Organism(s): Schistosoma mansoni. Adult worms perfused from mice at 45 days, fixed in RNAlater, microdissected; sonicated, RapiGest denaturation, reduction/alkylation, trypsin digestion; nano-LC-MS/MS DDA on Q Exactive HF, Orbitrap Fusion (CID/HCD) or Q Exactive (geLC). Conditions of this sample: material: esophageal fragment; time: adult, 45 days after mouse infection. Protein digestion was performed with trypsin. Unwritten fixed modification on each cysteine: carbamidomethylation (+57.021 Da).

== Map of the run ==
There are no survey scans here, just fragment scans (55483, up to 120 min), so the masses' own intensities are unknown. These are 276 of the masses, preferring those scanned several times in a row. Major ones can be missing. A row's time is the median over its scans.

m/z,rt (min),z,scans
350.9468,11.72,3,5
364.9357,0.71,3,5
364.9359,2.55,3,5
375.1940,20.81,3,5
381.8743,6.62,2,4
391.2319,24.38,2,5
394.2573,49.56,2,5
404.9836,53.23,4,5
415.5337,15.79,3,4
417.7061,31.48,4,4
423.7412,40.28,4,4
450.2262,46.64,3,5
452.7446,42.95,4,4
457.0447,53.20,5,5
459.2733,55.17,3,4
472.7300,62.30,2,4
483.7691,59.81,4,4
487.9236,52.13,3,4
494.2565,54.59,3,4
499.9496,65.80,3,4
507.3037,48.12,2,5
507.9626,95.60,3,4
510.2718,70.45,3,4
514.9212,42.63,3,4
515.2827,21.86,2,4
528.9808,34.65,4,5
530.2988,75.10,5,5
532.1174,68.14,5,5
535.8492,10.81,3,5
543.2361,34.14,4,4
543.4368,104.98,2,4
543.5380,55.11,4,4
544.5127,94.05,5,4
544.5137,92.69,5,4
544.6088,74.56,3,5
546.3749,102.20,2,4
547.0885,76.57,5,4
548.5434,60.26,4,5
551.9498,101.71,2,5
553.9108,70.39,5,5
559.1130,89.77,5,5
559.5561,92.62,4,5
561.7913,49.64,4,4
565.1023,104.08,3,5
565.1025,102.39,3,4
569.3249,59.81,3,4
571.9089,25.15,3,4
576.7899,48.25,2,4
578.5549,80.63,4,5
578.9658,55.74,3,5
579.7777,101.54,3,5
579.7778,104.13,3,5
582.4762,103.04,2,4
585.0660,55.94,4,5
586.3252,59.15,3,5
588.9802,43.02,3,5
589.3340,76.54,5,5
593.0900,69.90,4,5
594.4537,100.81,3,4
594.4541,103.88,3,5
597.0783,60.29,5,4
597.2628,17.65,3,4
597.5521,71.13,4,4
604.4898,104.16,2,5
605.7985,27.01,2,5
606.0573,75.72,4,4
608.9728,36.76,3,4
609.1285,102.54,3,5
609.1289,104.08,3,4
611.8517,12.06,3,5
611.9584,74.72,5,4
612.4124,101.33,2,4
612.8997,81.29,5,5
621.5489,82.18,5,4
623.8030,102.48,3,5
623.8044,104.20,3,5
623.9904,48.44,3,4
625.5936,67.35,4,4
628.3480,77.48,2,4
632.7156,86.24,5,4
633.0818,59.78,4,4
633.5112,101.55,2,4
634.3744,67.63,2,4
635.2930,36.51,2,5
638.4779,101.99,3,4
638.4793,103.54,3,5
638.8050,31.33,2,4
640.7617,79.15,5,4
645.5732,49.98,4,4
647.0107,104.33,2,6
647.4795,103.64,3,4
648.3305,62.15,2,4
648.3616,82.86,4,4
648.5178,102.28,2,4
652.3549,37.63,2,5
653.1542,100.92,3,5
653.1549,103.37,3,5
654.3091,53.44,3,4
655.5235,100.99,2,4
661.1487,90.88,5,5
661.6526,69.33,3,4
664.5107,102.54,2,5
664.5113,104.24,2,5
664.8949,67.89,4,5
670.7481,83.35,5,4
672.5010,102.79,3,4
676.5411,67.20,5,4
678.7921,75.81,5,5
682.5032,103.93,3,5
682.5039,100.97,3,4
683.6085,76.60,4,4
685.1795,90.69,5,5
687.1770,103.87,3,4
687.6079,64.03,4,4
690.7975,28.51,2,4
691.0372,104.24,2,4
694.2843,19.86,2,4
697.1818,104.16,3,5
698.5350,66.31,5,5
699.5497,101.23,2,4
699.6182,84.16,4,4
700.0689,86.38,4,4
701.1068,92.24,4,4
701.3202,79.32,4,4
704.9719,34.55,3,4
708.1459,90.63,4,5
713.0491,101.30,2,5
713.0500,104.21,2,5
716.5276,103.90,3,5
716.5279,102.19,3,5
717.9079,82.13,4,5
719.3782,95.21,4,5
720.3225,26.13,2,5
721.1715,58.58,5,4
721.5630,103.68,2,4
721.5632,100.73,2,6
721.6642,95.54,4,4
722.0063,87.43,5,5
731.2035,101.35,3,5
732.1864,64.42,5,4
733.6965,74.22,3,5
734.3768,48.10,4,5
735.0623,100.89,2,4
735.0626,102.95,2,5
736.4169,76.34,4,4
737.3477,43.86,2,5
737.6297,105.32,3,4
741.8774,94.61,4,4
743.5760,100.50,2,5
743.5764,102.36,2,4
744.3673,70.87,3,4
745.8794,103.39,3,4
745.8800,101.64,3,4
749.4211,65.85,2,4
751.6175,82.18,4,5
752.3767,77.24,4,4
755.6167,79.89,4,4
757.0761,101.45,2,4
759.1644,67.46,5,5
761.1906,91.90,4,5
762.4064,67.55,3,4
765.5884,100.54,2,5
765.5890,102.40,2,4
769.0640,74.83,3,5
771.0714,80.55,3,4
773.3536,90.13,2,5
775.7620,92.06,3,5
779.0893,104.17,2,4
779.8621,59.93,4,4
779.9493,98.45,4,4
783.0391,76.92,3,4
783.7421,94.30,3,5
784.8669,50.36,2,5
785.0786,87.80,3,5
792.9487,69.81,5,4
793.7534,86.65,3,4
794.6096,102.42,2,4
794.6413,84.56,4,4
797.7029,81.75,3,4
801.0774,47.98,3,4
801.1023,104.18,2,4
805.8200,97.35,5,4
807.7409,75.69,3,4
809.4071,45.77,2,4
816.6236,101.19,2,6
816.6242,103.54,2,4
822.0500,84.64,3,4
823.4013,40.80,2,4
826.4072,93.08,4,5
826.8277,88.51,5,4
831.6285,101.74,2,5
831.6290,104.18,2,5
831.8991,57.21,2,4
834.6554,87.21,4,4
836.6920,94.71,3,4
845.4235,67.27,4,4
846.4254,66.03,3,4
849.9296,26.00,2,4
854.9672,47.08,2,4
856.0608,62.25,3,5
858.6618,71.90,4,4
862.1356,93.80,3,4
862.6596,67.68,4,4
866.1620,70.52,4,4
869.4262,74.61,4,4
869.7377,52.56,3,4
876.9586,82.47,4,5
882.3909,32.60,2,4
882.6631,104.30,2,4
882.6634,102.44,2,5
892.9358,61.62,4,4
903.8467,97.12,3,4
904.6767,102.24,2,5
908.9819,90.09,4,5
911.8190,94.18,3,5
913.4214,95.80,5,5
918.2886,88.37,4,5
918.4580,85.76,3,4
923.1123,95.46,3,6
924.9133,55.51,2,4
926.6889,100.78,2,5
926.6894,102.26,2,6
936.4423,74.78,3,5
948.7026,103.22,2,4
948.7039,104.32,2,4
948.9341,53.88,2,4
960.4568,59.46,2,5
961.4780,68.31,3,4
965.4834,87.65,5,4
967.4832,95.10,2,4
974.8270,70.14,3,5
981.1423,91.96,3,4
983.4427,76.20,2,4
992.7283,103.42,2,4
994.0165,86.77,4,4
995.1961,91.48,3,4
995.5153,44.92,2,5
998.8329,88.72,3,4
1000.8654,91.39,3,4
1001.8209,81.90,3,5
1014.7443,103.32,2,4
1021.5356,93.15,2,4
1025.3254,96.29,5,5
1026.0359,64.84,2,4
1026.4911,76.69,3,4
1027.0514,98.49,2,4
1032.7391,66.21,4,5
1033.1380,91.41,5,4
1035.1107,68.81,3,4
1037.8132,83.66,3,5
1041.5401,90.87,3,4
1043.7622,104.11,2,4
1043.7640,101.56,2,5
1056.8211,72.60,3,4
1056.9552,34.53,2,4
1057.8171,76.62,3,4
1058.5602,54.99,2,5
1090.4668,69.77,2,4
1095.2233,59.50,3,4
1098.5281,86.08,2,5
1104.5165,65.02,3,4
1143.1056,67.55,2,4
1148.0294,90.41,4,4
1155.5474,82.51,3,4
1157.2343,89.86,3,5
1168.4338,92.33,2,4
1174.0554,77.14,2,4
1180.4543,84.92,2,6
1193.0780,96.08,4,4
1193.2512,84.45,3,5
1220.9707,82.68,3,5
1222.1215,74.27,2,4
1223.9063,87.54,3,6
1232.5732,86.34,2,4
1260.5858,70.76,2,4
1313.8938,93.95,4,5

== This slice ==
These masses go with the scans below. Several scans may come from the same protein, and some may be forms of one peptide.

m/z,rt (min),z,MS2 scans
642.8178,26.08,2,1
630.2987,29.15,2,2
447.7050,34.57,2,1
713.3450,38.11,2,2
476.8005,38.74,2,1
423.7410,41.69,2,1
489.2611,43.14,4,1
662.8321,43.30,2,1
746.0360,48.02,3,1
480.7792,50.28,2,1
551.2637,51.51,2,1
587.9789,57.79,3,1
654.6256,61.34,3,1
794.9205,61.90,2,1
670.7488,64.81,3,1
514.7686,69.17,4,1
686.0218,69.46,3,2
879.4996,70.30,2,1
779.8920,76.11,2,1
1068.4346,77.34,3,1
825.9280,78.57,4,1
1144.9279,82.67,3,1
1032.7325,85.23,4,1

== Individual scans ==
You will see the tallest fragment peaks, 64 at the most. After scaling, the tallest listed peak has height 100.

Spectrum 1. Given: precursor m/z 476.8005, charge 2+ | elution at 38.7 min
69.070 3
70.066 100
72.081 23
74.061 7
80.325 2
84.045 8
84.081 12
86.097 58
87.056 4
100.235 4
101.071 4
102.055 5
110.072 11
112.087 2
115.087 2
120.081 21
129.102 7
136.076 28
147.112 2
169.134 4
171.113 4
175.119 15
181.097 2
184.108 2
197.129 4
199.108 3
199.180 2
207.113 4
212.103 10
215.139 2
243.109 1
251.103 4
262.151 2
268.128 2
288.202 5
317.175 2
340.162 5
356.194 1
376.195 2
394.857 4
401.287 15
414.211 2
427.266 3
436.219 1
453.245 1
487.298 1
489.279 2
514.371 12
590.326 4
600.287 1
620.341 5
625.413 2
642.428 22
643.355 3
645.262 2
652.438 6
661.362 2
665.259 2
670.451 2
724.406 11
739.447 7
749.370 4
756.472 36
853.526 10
Suggested sequence: VPNQILIR
Estimated probability: 99%
Runners-up: none found
Fragment ions: 70.07 [imm P]; 72.08 [imm V]; 84.05 [imm Q-NH3]; 86.10 [imm L/I]; 87.06 [imm N]; 101.07 [imm Q]; 112.09 [imm R-NH3]; 169.13 [a2]; 175.12 [y1]; 184.11 [internal PN-CO]; 197.13 [b2]; 212.10 [internal PN]; 243.11 [internal NQ]; 288.20 [y2]; 340.16 [internal PNQ]; 356.19 [internal NQI]; 401.29 [y3]; 427.27 [y7^2+]; 453.25 [internal PNQI]; 514.37 [y4]; 642.43 [y5]; 739.45 [y6-NH3]; 756.47 [y6]; 853.53 [y7]

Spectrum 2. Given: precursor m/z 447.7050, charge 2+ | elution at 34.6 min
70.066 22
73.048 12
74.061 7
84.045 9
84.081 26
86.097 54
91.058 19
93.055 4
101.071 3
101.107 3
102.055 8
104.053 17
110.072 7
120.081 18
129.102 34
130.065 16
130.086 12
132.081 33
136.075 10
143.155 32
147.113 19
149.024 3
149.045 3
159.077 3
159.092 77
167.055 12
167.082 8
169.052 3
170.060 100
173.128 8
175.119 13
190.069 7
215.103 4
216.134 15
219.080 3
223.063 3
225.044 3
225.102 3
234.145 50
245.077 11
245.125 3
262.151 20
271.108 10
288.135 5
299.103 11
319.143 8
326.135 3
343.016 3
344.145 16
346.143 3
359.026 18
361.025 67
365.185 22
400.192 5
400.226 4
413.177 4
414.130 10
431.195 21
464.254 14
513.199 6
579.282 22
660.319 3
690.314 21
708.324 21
Suggested sequence: WEDVMSK
Estimated probability: 99%
Runners-up: none found
Fragment ions: 84.05 [imm E-H2O]; 84.08 [imm K-NH3]; 101.11 [imm K]; 102.06 [imm E]; 104.05 [imm M]; 129.10 [y1-H2O]; 130.09 [y1-NH3]; 147.11 [y1]; 159.09 [imm W]; 216.13 [y2-H2O]; 234.15 [y2]; 288.14 [a2]; 326.14 [internal EDV-H2O]; 344.15 [internal EDV]; 346.14 [internal DVM]; 365.19 [y3]; 464.25 [y4]; 579.28 [y5]; 690.31 [y6-H2O]; 708.32 [y6]

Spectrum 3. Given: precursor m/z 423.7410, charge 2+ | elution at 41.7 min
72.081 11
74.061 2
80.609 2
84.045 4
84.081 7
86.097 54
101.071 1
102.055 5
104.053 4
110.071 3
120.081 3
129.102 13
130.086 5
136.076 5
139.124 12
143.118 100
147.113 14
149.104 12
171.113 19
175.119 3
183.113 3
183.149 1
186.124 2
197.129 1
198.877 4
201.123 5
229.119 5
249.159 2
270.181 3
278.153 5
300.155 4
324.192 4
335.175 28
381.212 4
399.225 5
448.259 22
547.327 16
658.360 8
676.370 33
Suggested sequence: GIEVIGMK
Estimated probability: 99%
Runners-up: none found
Fragment ions: 72.08 [imm V]; 84.05 [imm E-H2O]; 84.08 [imm K-NH3]; 86.10 [imm L/I]; 102.06 [imm E]; 104.05 [imm M]; 129.10 [y1-H2O]; 130.09 [y1-NH3]; 143.12 [a2]; 147.11 [y1]; 171.11 [b2]; 201.12 [internal EV-CO]; 229.12 [internal EV]; 270.18 [internal VIG]; 278.15 [y2]; 300.16 [b3]; 335.18 [y3]; 381.21 [b4-H2O]; 399.23 [b4]; 448.26 [y4]; 547.33 [y5]; 658.36 [y6-H2O]; 676.37 [y6]

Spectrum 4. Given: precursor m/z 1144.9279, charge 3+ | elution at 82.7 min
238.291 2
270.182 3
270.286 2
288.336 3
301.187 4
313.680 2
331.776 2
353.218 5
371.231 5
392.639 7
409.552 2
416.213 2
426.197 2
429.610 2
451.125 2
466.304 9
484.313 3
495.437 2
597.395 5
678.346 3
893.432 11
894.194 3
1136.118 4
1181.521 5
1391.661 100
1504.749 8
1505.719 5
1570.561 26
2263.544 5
Suggested sequence: AVVTLIGENGILAATDAYGVLPLCQSQFTEGPK
Estimated probability: 90%
Runners-up: none found
Fragment ions: 270.18 [b3]; 301.19 [y3]; 353.22 [b4-H2O]; 371.23 [b4]; 466.30 [b5-H2O]; 484.31 [b5]; 597.40 [b6]; 678.35 [y6]; 893.43 [y8]; 1181.52 [y10]; 1391.66 [y12]; 1504.75 [y13]

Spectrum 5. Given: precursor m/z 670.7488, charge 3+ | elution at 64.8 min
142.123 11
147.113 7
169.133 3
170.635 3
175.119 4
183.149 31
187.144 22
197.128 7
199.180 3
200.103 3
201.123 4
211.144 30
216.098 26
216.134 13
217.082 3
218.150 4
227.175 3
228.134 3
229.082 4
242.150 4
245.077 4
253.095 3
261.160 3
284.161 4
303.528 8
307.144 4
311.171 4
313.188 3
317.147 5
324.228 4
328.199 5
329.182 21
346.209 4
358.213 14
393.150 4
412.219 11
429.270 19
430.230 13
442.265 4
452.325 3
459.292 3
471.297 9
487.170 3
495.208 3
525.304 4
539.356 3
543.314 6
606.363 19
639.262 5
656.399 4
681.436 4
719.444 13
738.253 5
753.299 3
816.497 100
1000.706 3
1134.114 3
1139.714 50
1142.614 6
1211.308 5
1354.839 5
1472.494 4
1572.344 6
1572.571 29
Suggested sequence: ITSQIISKPIIPLFIQAK
Estimated probability: 99%
Runners-up: none found
Fragment ions: 147.11 [y1]; 183.15 [internal PI-CO]; 187.14 [a2]; 197.13 [b2-H2O]; 199.18 [internal II-CO]; 200.10 [internal QA]; 201.12 [y2-NH3]; 211.14 [internal PI]; 216.10 [internal SQ]; 216.13 [internal SK]; 218.15 [y2]; 227.18 [internal II]; 242.15 [internal QI]; 261.16 [internal LF]; 284.16 [b3-H2O]; 313.19 [internal SKP]; 317.15 [internal TSQ]; 324.23 [internal PII]; 328.20 [y3-H2O]; 329.18 [y3-NH3]; 346.21 [y3]; 358.21 [internal PLF]; 412.22 [b4-H2O]; 430.23 [b4]; 442.27 [y4-NH3]; 452.33 [internal KPII]; 459.29 [y4]; 471.30 [internal IPLF]; 525.30 [b5-H2O]; 543.31 [b5]; 606.36 [y5]; 656.40 [b6]; 681.44 [internal PIIPLF]; 719.44 [y6]; 816.50 [y7]; 1139.71 [y10]; 1354.84 [y12]

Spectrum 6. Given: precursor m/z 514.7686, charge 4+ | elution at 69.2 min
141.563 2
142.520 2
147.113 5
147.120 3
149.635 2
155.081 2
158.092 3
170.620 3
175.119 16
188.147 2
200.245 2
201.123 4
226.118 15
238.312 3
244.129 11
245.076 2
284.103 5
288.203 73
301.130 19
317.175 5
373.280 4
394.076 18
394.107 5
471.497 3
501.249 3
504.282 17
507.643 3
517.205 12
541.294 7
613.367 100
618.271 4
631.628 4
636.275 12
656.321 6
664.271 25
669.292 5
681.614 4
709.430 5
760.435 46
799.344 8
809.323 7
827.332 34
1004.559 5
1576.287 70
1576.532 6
Suggested sequence: YHTDFYILDKFPLDIR
Estimated probability: 99%
Runners-up: none found
Fragment ions: 158.09 [y1-NH3]; 175.12 [y1]; 244.13 [internal DK]; 288.20 [y2]; 301.13 [b2]; 504.28 [internal LDKF]; 517.21 [b4]; 613.37 [y5]; 636.28 [a5]; 664.27 [b5]; 760.44 [y6]; 799.34 [a6]; 809.32 [b6-H2O]; 827.33 [b6]

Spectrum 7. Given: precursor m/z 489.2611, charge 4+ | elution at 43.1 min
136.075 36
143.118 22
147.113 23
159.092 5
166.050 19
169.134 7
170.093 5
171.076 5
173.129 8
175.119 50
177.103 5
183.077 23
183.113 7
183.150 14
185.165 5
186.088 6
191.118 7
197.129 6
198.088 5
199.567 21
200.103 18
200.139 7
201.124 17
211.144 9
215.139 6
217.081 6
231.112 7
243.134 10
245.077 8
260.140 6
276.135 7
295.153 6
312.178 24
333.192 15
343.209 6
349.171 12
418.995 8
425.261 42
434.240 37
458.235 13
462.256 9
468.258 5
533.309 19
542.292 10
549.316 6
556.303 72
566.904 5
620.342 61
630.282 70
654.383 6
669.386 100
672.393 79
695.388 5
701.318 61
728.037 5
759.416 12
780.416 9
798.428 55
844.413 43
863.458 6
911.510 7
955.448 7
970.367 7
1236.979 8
Suggested sequence: AQGGTSLKDGQIELMLHR
Estimated probability: 99%
Runners-up: none found
Fragment ions: 175.12 [y1]; 183.08 [b2-NH3]; 200.10 [b2]; 295.15 [y2-NH3]; 312.18 [y2]; 425.26 [y3]; 458.24 [b10^2+]; 556.30 [y4]; 669.39 [y5]; 780.42 [y6-H2O]; 798.43 [y6]; 911.51 [y7]

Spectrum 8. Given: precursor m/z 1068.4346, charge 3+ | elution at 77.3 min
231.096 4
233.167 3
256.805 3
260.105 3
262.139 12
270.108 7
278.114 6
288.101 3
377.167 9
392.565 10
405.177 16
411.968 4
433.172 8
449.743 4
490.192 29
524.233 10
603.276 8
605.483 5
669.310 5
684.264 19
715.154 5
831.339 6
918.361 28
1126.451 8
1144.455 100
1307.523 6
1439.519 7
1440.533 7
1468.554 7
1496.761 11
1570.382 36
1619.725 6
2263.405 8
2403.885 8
Suggested sequence: ETGYGLFTSMFHDSYCYPESFCFDDK
Estimated probability: 90%
Runners-up: none found
Fragment ions: 231.10 [b2]; 262.14 [y2]; 270.11 [b3-H2O]; 278.11 [internal GYG]; 377.17 [y3]; 433.17 [b4-H2O]; 490.19 [b5-H2O]; 524.23 [y4]; 603.28 [b6-H2O]; 684.26 [y5]; 831.34 [y6]; 918.36 [y7]; 1126.45 [y9-H2O]; 1144.46 [y9]; 1307.52 [y10]

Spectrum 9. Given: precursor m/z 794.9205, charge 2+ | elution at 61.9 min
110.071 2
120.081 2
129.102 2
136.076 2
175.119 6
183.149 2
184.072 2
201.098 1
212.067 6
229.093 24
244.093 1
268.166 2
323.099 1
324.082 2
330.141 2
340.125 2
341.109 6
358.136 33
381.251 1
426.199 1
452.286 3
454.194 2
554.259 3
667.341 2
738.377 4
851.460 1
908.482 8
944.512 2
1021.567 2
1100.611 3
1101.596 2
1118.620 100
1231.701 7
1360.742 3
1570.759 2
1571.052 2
Suggested sequence: NNEIPIGLAIYTDR
Estimated probability: 99%
Runners-up: none found
Fragment ions: 136.08 [imm Y]; 175.12 [y1]; 201.10 [a2]; 212.07 [b2-NH3]; 229.09 [b2]; 244.09 [internal NE]; 268.17 [internal PIG]; 330.14 [a3]; 340.13 [b3-H2O]; 341.11 [b3-NH3]; 358.14 [b3]; 381.25 [internal IPIG]; 452.29 [internal PIGLA]; 454.19 [b4-NH3]; 554.26 [y4]; 667.34 [y5]; 738.38 [b7]; 851.46 [b8]; 908.48 [y8]; 1021.57 [y9]; 1100.61 [y10-H2O]; 1101.60 [y10-NH3]; 1118.62 [y10]; 1231.70 [y11]; 1360.74 [y12]

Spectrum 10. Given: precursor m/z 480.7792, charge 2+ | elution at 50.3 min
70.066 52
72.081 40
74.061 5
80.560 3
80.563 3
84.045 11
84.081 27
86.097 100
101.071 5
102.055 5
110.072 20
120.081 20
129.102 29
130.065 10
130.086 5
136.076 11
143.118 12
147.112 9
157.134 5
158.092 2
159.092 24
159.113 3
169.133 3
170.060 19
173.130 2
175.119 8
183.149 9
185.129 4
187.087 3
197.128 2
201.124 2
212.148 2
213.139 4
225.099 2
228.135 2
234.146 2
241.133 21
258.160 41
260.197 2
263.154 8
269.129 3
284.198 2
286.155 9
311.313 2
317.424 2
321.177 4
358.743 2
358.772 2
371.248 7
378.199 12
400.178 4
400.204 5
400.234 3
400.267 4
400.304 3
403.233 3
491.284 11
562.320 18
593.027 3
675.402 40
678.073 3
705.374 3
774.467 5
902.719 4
Suggested sequence: WVIALGSSK
Estimated probability: 99%
Runners-up: none found
Fragment ions: 72.08 [imm V]; 84.08 [imm K-NH3]; 86.10 [imm L/I]; 129.10 [y1-H2O]; 130.09 [y1-NH3]; 147.11 [y1]; 157.13 [internal IA-CO]; 159.09 [imm W]; 185.13 [internal IA]; 234.15 [y2]; 258.16 [a2]; 284.20 [internal VIA]; 286.16 [b2]; 321.18 [y3]; 371.25 [a3]; 378.20 [y4]; 491.28 [y5]; 562.32 [y6]; 675.40 [y7]; 774.47 [y8]

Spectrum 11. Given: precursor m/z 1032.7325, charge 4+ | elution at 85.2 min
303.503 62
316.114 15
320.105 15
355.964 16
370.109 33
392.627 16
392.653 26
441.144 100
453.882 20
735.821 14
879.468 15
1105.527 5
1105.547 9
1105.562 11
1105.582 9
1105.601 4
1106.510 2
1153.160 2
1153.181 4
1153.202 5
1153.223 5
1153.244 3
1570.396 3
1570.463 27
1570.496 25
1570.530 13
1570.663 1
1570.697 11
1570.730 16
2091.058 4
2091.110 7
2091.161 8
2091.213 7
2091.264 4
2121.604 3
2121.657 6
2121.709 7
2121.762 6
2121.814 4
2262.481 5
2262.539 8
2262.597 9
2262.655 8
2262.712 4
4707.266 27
Suggested sequence: unknown

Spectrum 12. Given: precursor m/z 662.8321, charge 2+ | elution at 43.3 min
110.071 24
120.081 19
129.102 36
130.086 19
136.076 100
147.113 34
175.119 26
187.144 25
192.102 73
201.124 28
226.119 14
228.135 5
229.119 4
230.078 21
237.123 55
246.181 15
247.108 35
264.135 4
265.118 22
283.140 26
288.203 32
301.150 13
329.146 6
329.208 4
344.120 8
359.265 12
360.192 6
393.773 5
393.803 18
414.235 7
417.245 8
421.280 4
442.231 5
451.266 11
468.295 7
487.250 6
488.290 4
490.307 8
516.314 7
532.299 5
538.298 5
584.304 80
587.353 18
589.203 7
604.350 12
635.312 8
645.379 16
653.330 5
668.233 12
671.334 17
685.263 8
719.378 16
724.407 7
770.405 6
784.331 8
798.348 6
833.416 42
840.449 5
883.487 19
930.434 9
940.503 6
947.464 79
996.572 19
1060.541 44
Suggested sequence: YTLNNDNMLVK
Estimated probability: 99%
Runners-up: none found
Fragment ions: 129.10 [y1-H2O]; 130.09 [y1-NH3]; 136.08 [imm Y]; 147.11 [y1]; 228.14 [internal LN]; 237.12 [a2]; 246.18 [y2]; 247.11 [b2-H2O]; 265.12 [b2]; 344.12 [internal NND]; 359.27 [y3]; 360.19 [y6^2+]; 490.31 [y4]; 604.35 [y5]; 719.38 [y6]; 833.42 [y7]; 930.43 [y8-NH3]; 947.46 [y8]; 1060.54 [y9]
Another precursor seems to contribute: GDGVILVSPPQKD, charge 2, m/z 662.86; its peaks: 230.08 [b3]; 329.15 [b4]; 442.23 [b5]; 487.25 [y4]; 584.30 [y5]; 671.33 [y6]; 770.41 [y7]; 883.49 [y8]; 996.57 [y9]

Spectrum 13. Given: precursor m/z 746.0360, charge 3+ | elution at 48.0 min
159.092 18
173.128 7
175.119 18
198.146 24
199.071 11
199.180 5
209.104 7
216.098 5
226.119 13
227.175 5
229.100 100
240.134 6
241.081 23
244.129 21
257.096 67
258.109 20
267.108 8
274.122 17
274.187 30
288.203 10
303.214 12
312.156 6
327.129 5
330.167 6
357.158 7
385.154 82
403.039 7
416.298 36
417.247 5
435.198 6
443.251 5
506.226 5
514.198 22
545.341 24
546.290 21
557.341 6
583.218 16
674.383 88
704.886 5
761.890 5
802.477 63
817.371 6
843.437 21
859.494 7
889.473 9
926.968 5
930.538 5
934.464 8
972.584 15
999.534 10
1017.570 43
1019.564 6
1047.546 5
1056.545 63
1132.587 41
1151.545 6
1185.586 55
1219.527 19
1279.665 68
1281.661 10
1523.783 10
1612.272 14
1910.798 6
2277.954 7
Suggested sequence: not identified

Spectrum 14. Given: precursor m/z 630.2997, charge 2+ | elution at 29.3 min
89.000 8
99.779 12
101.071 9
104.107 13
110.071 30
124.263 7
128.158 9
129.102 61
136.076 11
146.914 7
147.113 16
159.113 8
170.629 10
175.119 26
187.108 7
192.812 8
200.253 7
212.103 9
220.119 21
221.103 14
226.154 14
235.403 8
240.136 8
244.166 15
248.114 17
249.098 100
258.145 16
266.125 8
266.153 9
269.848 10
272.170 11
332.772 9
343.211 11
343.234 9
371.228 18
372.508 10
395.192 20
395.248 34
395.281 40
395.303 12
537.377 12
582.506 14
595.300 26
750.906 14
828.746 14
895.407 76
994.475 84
Suggested sequence: QHVANDYAWR
Estimated probability: 90%
Runners-up: none found
Fragment ions: 101.07 [a1]; 110.07 [imm H]; 136.08 [imm Y]; 175.12 [y1]; 248.11 [b2-H2O]; 249.10 [b2-NH3]; 266.13 [b2]; 595.30 [y4]; 895.41 [y7]; 994.48 [y8]

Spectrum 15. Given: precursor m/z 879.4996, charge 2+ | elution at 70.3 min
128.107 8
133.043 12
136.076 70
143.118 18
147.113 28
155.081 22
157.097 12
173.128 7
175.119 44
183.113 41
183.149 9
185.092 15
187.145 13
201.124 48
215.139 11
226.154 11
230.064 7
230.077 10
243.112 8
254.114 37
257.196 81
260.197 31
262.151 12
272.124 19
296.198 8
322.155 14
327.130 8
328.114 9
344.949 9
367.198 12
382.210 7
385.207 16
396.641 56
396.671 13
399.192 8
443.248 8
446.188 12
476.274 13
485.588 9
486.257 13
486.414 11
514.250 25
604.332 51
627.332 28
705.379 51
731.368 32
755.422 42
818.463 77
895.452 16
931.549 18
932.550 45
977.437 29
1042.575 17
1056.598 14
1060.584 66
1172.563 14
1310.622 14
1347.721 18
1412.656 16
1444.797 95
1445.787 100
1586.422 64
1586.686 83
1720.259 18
Suggested sequence: VTIPSSLEILTGATDIK
Estimated probability: 99%
Runners-up: none found
Fragment ions: 147.11 [y1]; 173.13 [a2]; 183.11 [b2-H2O]; 201.12 [b2]; 254.11 [internal PSS-H2O]; 260.20 [y2]; 272.12 [internal PSS]; 296.20 [b3-H2O]; 385.21 [internal IPSS]; 443.25 [internal SLEI]; 476.27 [y4]; 514.25 [internal PSSLE]; 604.33 [y6]; 627.33 [internal PSSLEI]; 705.38 [y7]; 818.46 [y8]; 931.55 [y9]; 1042.58 [y10-H2O]; 1060.58 [y10]; 1444.80 [y14]

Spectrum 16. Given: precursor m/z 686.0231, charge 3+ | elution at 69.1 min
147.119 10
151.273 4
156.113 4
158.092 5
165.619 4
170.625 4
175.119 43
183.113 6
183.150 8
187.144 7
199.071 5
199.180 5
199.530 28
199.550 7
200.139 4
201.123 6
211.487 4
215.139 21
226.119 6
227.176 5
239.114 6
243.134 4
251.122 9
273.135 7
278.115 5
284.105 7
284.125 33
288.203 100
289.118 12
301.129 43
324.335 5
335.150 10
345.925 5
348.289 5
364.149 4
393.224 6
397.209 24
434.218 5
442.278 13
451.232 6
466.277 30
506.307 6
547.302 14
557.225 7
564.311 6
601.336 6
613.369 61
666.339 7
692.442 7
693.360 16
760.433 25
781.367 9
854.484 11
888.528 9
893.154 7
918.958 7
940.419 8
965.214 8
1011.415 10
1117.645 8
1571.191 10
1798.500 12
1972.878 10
Same neutral mass as scan 6, at another charge and at about the same time. The peaks in common include that scan's b2, y1, y2, y5 and y6.
Suggested sequence: YHTDFYILDKFPLDIR
Estimated probability: 90%
Runners-up: none found
Fragment ions: 158.09 [y1-NH3]; 175.12 [y1]; 273.14 [a2]; 288.20 [y2]; 301.13 [b2]; 364.15 [internal TDF]; 613.37 [y5]; 760.43 [y6]; 888.53 [y7]; 940.42 [b7]
Another precursor seems to contribute: EIPADIIYEDDDCLAFR, charge 3, m/z 685.65; its peaks: 243.13 [b2]; 393.22 [y3]; 506.31 [y4]; 666.34 [y5]; 781.37 [y6]; 1011.42 [y8]

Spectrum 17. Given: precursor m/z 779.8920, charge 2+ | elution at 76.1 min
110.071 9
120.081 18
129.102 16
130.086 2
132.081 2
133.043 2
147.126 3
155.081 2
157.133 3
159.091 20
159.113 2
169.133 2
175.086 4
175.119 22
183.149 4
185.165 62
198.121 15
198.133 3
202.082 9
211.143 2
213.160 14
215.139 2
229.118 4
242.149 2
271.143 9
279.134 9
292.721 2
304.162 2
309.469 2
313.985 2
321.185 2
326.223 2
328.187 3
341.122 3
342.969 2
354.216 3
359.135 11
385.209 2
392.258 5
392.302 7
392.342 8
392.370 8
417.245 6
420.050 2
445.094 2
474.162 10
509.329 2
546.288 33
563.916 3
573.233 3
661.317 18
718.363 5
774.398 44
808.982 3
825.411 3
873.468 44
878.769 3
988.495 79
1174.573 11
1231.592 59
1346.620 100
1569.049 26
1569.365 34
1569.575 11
Suggested sequence: VIDGWDVLDELER
Estimated probability: 99%
Runners-up: none found
Fragment ions: 159.09 [imm W]; 175.12 [y1]; 185.17 [a2]; 213.16 [b2]; 229.12 [internal ID]; 304.16 [y2]; 328.19 [b3]; 359.14 [internal DGW]; 385.21 [b4]; 417.25 [y3]; 474.16 [internal DGWD]; 546.29 [y4]; 661.32 [y5]; 774.40 [y6]; 873.47 [y7]; 988.50 [y8]; 1174.57 [y9]; 1231.59 [y10]; 1346.62 [y11]

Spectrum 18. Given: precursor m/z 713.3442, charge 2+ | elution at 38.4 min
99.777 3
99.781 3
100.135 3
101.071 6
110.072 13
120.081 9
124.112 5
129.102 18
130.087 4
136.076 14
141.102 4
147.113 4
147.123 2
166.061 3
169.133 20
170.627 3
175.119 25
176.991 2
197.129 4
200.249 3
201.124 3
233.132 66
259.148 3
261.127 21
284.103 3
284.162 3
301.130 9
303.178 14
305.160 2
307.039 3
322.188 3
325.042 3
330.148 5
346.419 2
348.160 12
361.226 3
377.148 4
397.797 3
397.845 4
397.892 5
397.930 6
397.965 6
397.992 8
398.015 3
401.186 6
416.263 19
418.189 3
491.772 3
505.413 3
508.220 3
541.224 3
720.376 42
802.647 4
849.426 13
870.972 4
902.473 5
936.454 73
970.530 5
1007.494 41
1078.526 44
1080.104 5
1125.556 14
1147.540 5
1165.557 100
Suggested sequence: M[+15.9949]ISAASEGGANVFR
Estimated probability: 99%
Runners-up: none found
Fragment ions: 120.08 [imm F]; 175.12 [y1]; 197.13 [b2-CH4SO]; 201.12 [internal IS]; 233.13 [a2]; 261.13 [b2]; 284.16 [b3-CH4SO]; 305.16 [y2-NH3]; 322.19 [y2]; 330.15 [b3-H2O]; 348.16 [b3]; 401.19 [b4-H2O]; 720.38 [y7]; 849.43 [y8]; 936.45 [y9]; 1007.49 [y10]; 1078.53 [y11]; 1147.54 [y12-H2O]; 1165.56 [y12]

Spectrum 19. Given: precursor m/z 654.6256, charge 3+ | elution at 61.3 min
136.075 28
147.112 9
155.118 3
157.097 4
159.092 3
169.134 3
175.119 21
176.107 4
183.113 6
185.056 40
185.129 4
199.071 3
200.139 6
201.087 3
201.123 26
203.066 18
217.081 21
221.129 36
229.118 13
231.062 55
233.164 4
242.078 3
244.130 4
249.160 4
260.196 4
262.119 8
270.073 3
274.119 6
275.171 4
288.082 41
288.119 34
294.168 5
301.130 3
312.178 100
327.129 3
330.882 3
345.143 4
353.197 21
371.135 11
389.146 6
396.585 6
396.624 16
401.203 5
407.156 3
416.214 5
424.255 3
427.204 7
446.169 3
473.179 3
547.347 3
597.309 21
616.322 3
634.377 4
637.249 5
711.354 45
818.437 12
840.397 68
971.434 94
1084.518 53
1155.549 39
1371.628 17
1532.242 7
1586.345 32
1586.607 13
Suggested sequence: DDGFGVSEALMENGLDHR
Estimated probability: 99%
Runners-up: none found
Fragment ions: 157.10 [internal GV]; 175.12 [y1]; 185.13 [internal AL]; 199.07 [internal SE-H2O]; 201.09 [internal EA]; 201.12 [internal LD-CO]; 203.07 [a2]; 217.08 [internal SE]; 229.12 [internal LD]; 231.06 [b2]; 244.13 [internal GVS]; 262.12 [internal GFG]; 270.07 [b3-H2O]; 288.08 [b3]; 288.12 [internal SEA]; 294.17 [y2-H2O]; 312.18 [y2]; 401.20 [internal SEAL]; 427.20 [y3]; 597.31 [y5]; 711.35 [y6]; 840.40 [y7]; 971.43 [y8]; 1084.52 [y9]; 1155.55 [y10]; 1371.63 [y12]

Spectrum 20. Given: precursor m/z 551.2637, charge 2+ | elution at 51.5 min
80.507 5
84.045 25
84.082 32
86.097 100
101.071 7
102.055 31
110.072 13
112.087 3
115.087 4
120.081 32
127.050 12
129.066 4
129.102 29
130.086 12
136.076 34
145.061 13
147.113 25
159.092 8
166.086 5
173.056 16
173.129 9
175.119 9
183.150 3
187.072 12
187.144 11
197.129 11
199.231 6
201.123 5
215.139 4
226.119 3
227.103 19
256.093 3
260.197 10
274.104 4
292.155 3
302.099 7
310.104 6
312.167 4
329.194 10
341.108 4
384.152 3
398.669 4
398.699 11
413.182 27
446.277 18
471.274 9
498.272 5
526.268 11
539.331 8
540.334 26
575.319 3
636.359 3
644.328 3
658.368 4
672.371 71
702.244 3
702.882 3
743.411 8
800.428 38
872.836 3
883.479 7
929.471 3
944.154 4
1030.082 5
Suggested sequence: N[+0.9840]GEGAPEWLK
Estimated probability: 98%
Runners-up: none found
Fragment ions: 84.05 [imm E-H2O]; 84.08 [imm K-NH3]; 86.10 [imm L/I]; 101.07 [internal GA-CO]; 102.06 [imm E]; 129.07 [internal GA]; 129.10 [y1-H2O]; 130.09 [y1-NH3]; 145.06 [a2]; 147.11 [y1]; 159.09 [imm W]; 173.06 [b2]; 187.07 [internal GE]; 226.12 [internal GAP]; 227.10 [internal PE]; 260.20 [y2]; 274.10 [a3]; 302.10 [b3]; 341.11 [b4-H2O]; 413.18 [internal PEW]; 446.28 [y3]; 526.27 [internal PEWL]; 575.32 [y4]; 672.37 [y5]; 743.41 [y6]; 800.43 [y7]; 929.47 [y8]

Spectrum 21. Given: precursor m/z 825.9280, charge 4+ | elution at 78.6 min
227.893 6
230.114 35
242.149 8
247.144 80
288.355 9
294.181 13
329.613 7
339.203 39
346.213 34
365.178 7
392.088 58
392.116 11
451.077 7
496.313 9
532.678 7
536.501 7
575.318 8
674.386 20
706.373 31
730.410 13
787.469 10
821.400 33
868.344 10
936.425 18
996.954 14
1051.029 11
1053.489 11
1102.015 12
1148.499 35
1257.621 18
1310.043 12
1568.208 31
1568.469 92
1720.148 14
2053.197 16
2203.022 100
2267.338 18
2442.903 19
Suggested sequence: VFVVSAALPTLPLQ[+0.9840]IEDAMRPDDDETTLSR
Estimated probability: 85%
Runners-up: none found
Fragment ions: 230.11 [internal SAA]; 247.14 [b2]; 346.21 [b3]; 674.39 [b7]; 706.37 [y6]; 787.47 [b8]; 821.40 [y7]; 936.43 [y8]; 996.95 [y17^2+]; 1053.49 [y18^2+]; 1102.02 [y19^2+]; 1148.50 [y10]; 2203.02 [y19]

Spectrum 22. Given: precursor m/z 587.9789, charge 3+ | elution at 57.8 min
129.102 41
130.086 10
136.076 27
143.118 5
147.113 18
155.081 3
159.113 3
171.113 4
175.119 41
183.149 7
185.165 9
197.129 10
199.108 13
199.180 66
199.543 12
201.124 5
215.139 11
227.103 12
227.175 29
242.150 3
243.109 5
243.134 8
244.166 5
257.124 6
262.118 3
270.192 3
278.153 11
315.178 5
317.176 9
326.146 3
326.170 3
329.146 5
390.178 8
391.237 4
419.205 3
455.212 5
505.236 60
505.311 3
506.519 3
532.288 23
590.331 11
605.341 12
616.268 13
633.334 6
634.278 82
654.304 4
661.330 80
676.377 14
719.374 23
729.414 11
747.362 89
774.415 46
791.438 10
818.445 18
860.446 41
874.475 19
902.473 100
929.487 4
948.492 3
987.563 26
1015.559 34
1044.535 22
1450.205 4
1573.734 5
Suggested sequence: IRFDELQIIESQDR
Estimated probability: 99%
Runners-up: none found
Fragment ions: 175.12 [y1]; 199.18 [internal II-CO]; 215.14 [internal EL-CO]; 227.18 [internal II]; 242.15 [internal LQ]; 243.13 [internal EL]; 270.19 [b2]; 419.21 [internal RFD]; 505.24 [y4]; 532.29 [b4]; 616.27 [y5-H2O]; 633.33 [a5]; 634.28 [y5]; 661.33 [b5]; 747.36 [y6]; 774.42 [b6]; 860.45 [y7]; 874.48 [a7]; 902.47 [b7]; 987.56 [a8]; 1015.56 [b8]

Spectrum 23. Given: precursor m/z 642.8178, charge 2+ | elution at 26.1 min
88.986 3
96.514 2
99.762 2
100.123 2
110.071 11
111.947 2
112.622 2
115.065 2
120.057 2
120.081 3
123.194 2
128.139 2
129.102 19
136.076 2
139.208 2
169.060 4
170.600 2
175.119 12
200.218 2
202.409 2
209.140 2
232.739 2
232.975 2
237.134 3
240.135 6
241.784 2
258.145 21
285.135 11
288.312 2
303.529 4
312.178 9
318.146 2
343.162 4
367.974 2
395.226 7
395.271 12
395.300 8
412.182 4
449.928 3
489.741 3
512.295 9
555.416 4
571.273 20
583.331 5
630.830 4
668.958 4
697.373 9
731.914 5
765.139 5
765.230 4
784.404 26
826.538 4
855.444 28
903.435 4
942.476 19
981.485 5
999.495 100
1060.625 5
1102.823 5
Suggested sequence: [+42.0106]-SGVGSASNASIHR
Estimated probability: 99%
Runners-up: none found
Fragment ions: 110.07 [imm H]; 169.06 [b2-H2O]; 175.12 [y1]; 258.15 [a3]; 312.18 [y2]; 343.16 [b4]; 412.18 [b5-H2O]; 512.30 [y4]; 583.33 [y5]; 697.37 [y6]; 784.40 [y7]; 855.44 [y8]; 942.48 [y9]; 981.49 [y10-H2O]; 999.50 [y10]

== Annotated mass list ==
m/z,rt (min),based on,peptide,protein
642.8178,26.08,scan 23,[+42.0106]-SGVGSASNASIHR,DUF4206 domain-containing protein (G4VNP8)
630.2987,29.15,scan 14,QHVANDYAWR,Alpha-mannosidase (A0A3Q0KLW3)
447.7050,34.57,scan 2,WEDVMSK,Clathrin light chain (G4VQS3)
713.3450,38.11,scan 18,M[+15.9949]ISAASEGGANVFR,"Aspartate--tRNA ligase, cytoplasmic (G4VJ11)"
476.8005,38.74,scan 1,VPNQILIR,Alpha-mannosidase (A0A3Q0KLW3)
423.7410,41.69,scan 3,GIEVIGMK,Alpha-mannosidase (A0A3Q0KLW3)
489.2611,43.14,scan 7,AQGGTSLKDGQIELMLHR,Alpha-mannosidase (A0A3Q0KLW3)
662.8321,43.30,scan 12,YTLNNDNMLVK,Alpha-mannosidase (A0A3Q0KLW3)
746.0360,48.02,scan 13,unlabelled,-
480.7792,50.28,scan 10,WVIALGSSK,Pleckstrin homology domain-containing family A member 8 (A0A3Q0KN17)
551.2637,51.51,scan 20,N[+0.9840]GEGAPEWLK,Clathrin light chain (G4VQS3)
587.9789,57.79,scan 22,IRFDELQIIESQDR,Alpha-mannosidase (A0A3Q0KLW3)
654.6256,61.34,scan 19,DDGFGVSEALMENGLDHR,Alpha-mannosidase (A0A3Q0KLW3)
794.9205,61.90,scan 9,NNEIPIGLAIYTDR,Alpha-mannosidase (A0A3Q0KLW3)
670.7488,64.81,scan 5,ITSQIISKPIIPLFIQAK,Alpha-mannosidase (A0A3Q0KLW3)
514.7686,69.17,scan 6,YHTDFYILDKFPLDIR,"Aspartate--tRNA ligase, cytoplasmic (G4VJ11)"
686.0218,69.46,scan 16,YHTDFYILDKFPLDIR,"Aspartate--tRNA ligase, cytoplasmic (G4VJ11)"
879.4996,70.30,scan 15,VTIPSSLEILTGATDIK,Subfamily M3A non-peptidase homologue (M03 family) (A0A3Q0KT12)
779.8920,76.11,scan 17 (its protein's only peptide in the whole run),VIDGWDVLDELER,Peptidyl-prolyl cis-trans isomerase (G4VJM1) (rests on one peptide)
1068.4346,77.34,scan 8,ETGYGLFTSMFHDSYCYPESFCFDDK,Alpha-mannosidase (A0A3Q0KLW3)
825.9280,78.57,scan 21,VFVVSAALPTLPLQ[+0.9840]IEDAMRPDDDETTLSR,"Aspartate--tRNA ligase, cytoplasmic (G4VJ11)"
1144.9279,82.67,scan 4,AVVTLIGENGILAATDAYGVLPLCQSQFTEGPK,"Aspartate--tRNA ligase, cytoplasmic (G4VJ11)"
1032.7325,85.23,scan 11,unlabelled,-

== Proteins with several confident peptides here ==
- Scans 1, 3, 5, 7, 8, 9, 12, 14, 19 and 22: 10 peptides of Alpha-mannosidase (A0A3Q0KLW3). These scans cover residues 246-271, 463-472, 824-834, 899-930, 935-952, 962-993, 1035-1042 and 1068-1075 of its 1159 residues.
- Scans 2 and 20: 2 peptides of Clathrin light chain (G4VQS3). These scans cover residues 28-44 of its 94 residues.
- Scans 4, 6, 16, 18 and 21: 4 peptides of Aspartate--tRNA ligase, cytoplasmic (G4VJ11). These scans cover residues 38-70, 169-198, 248-261 and 409-424 of its 526 residues.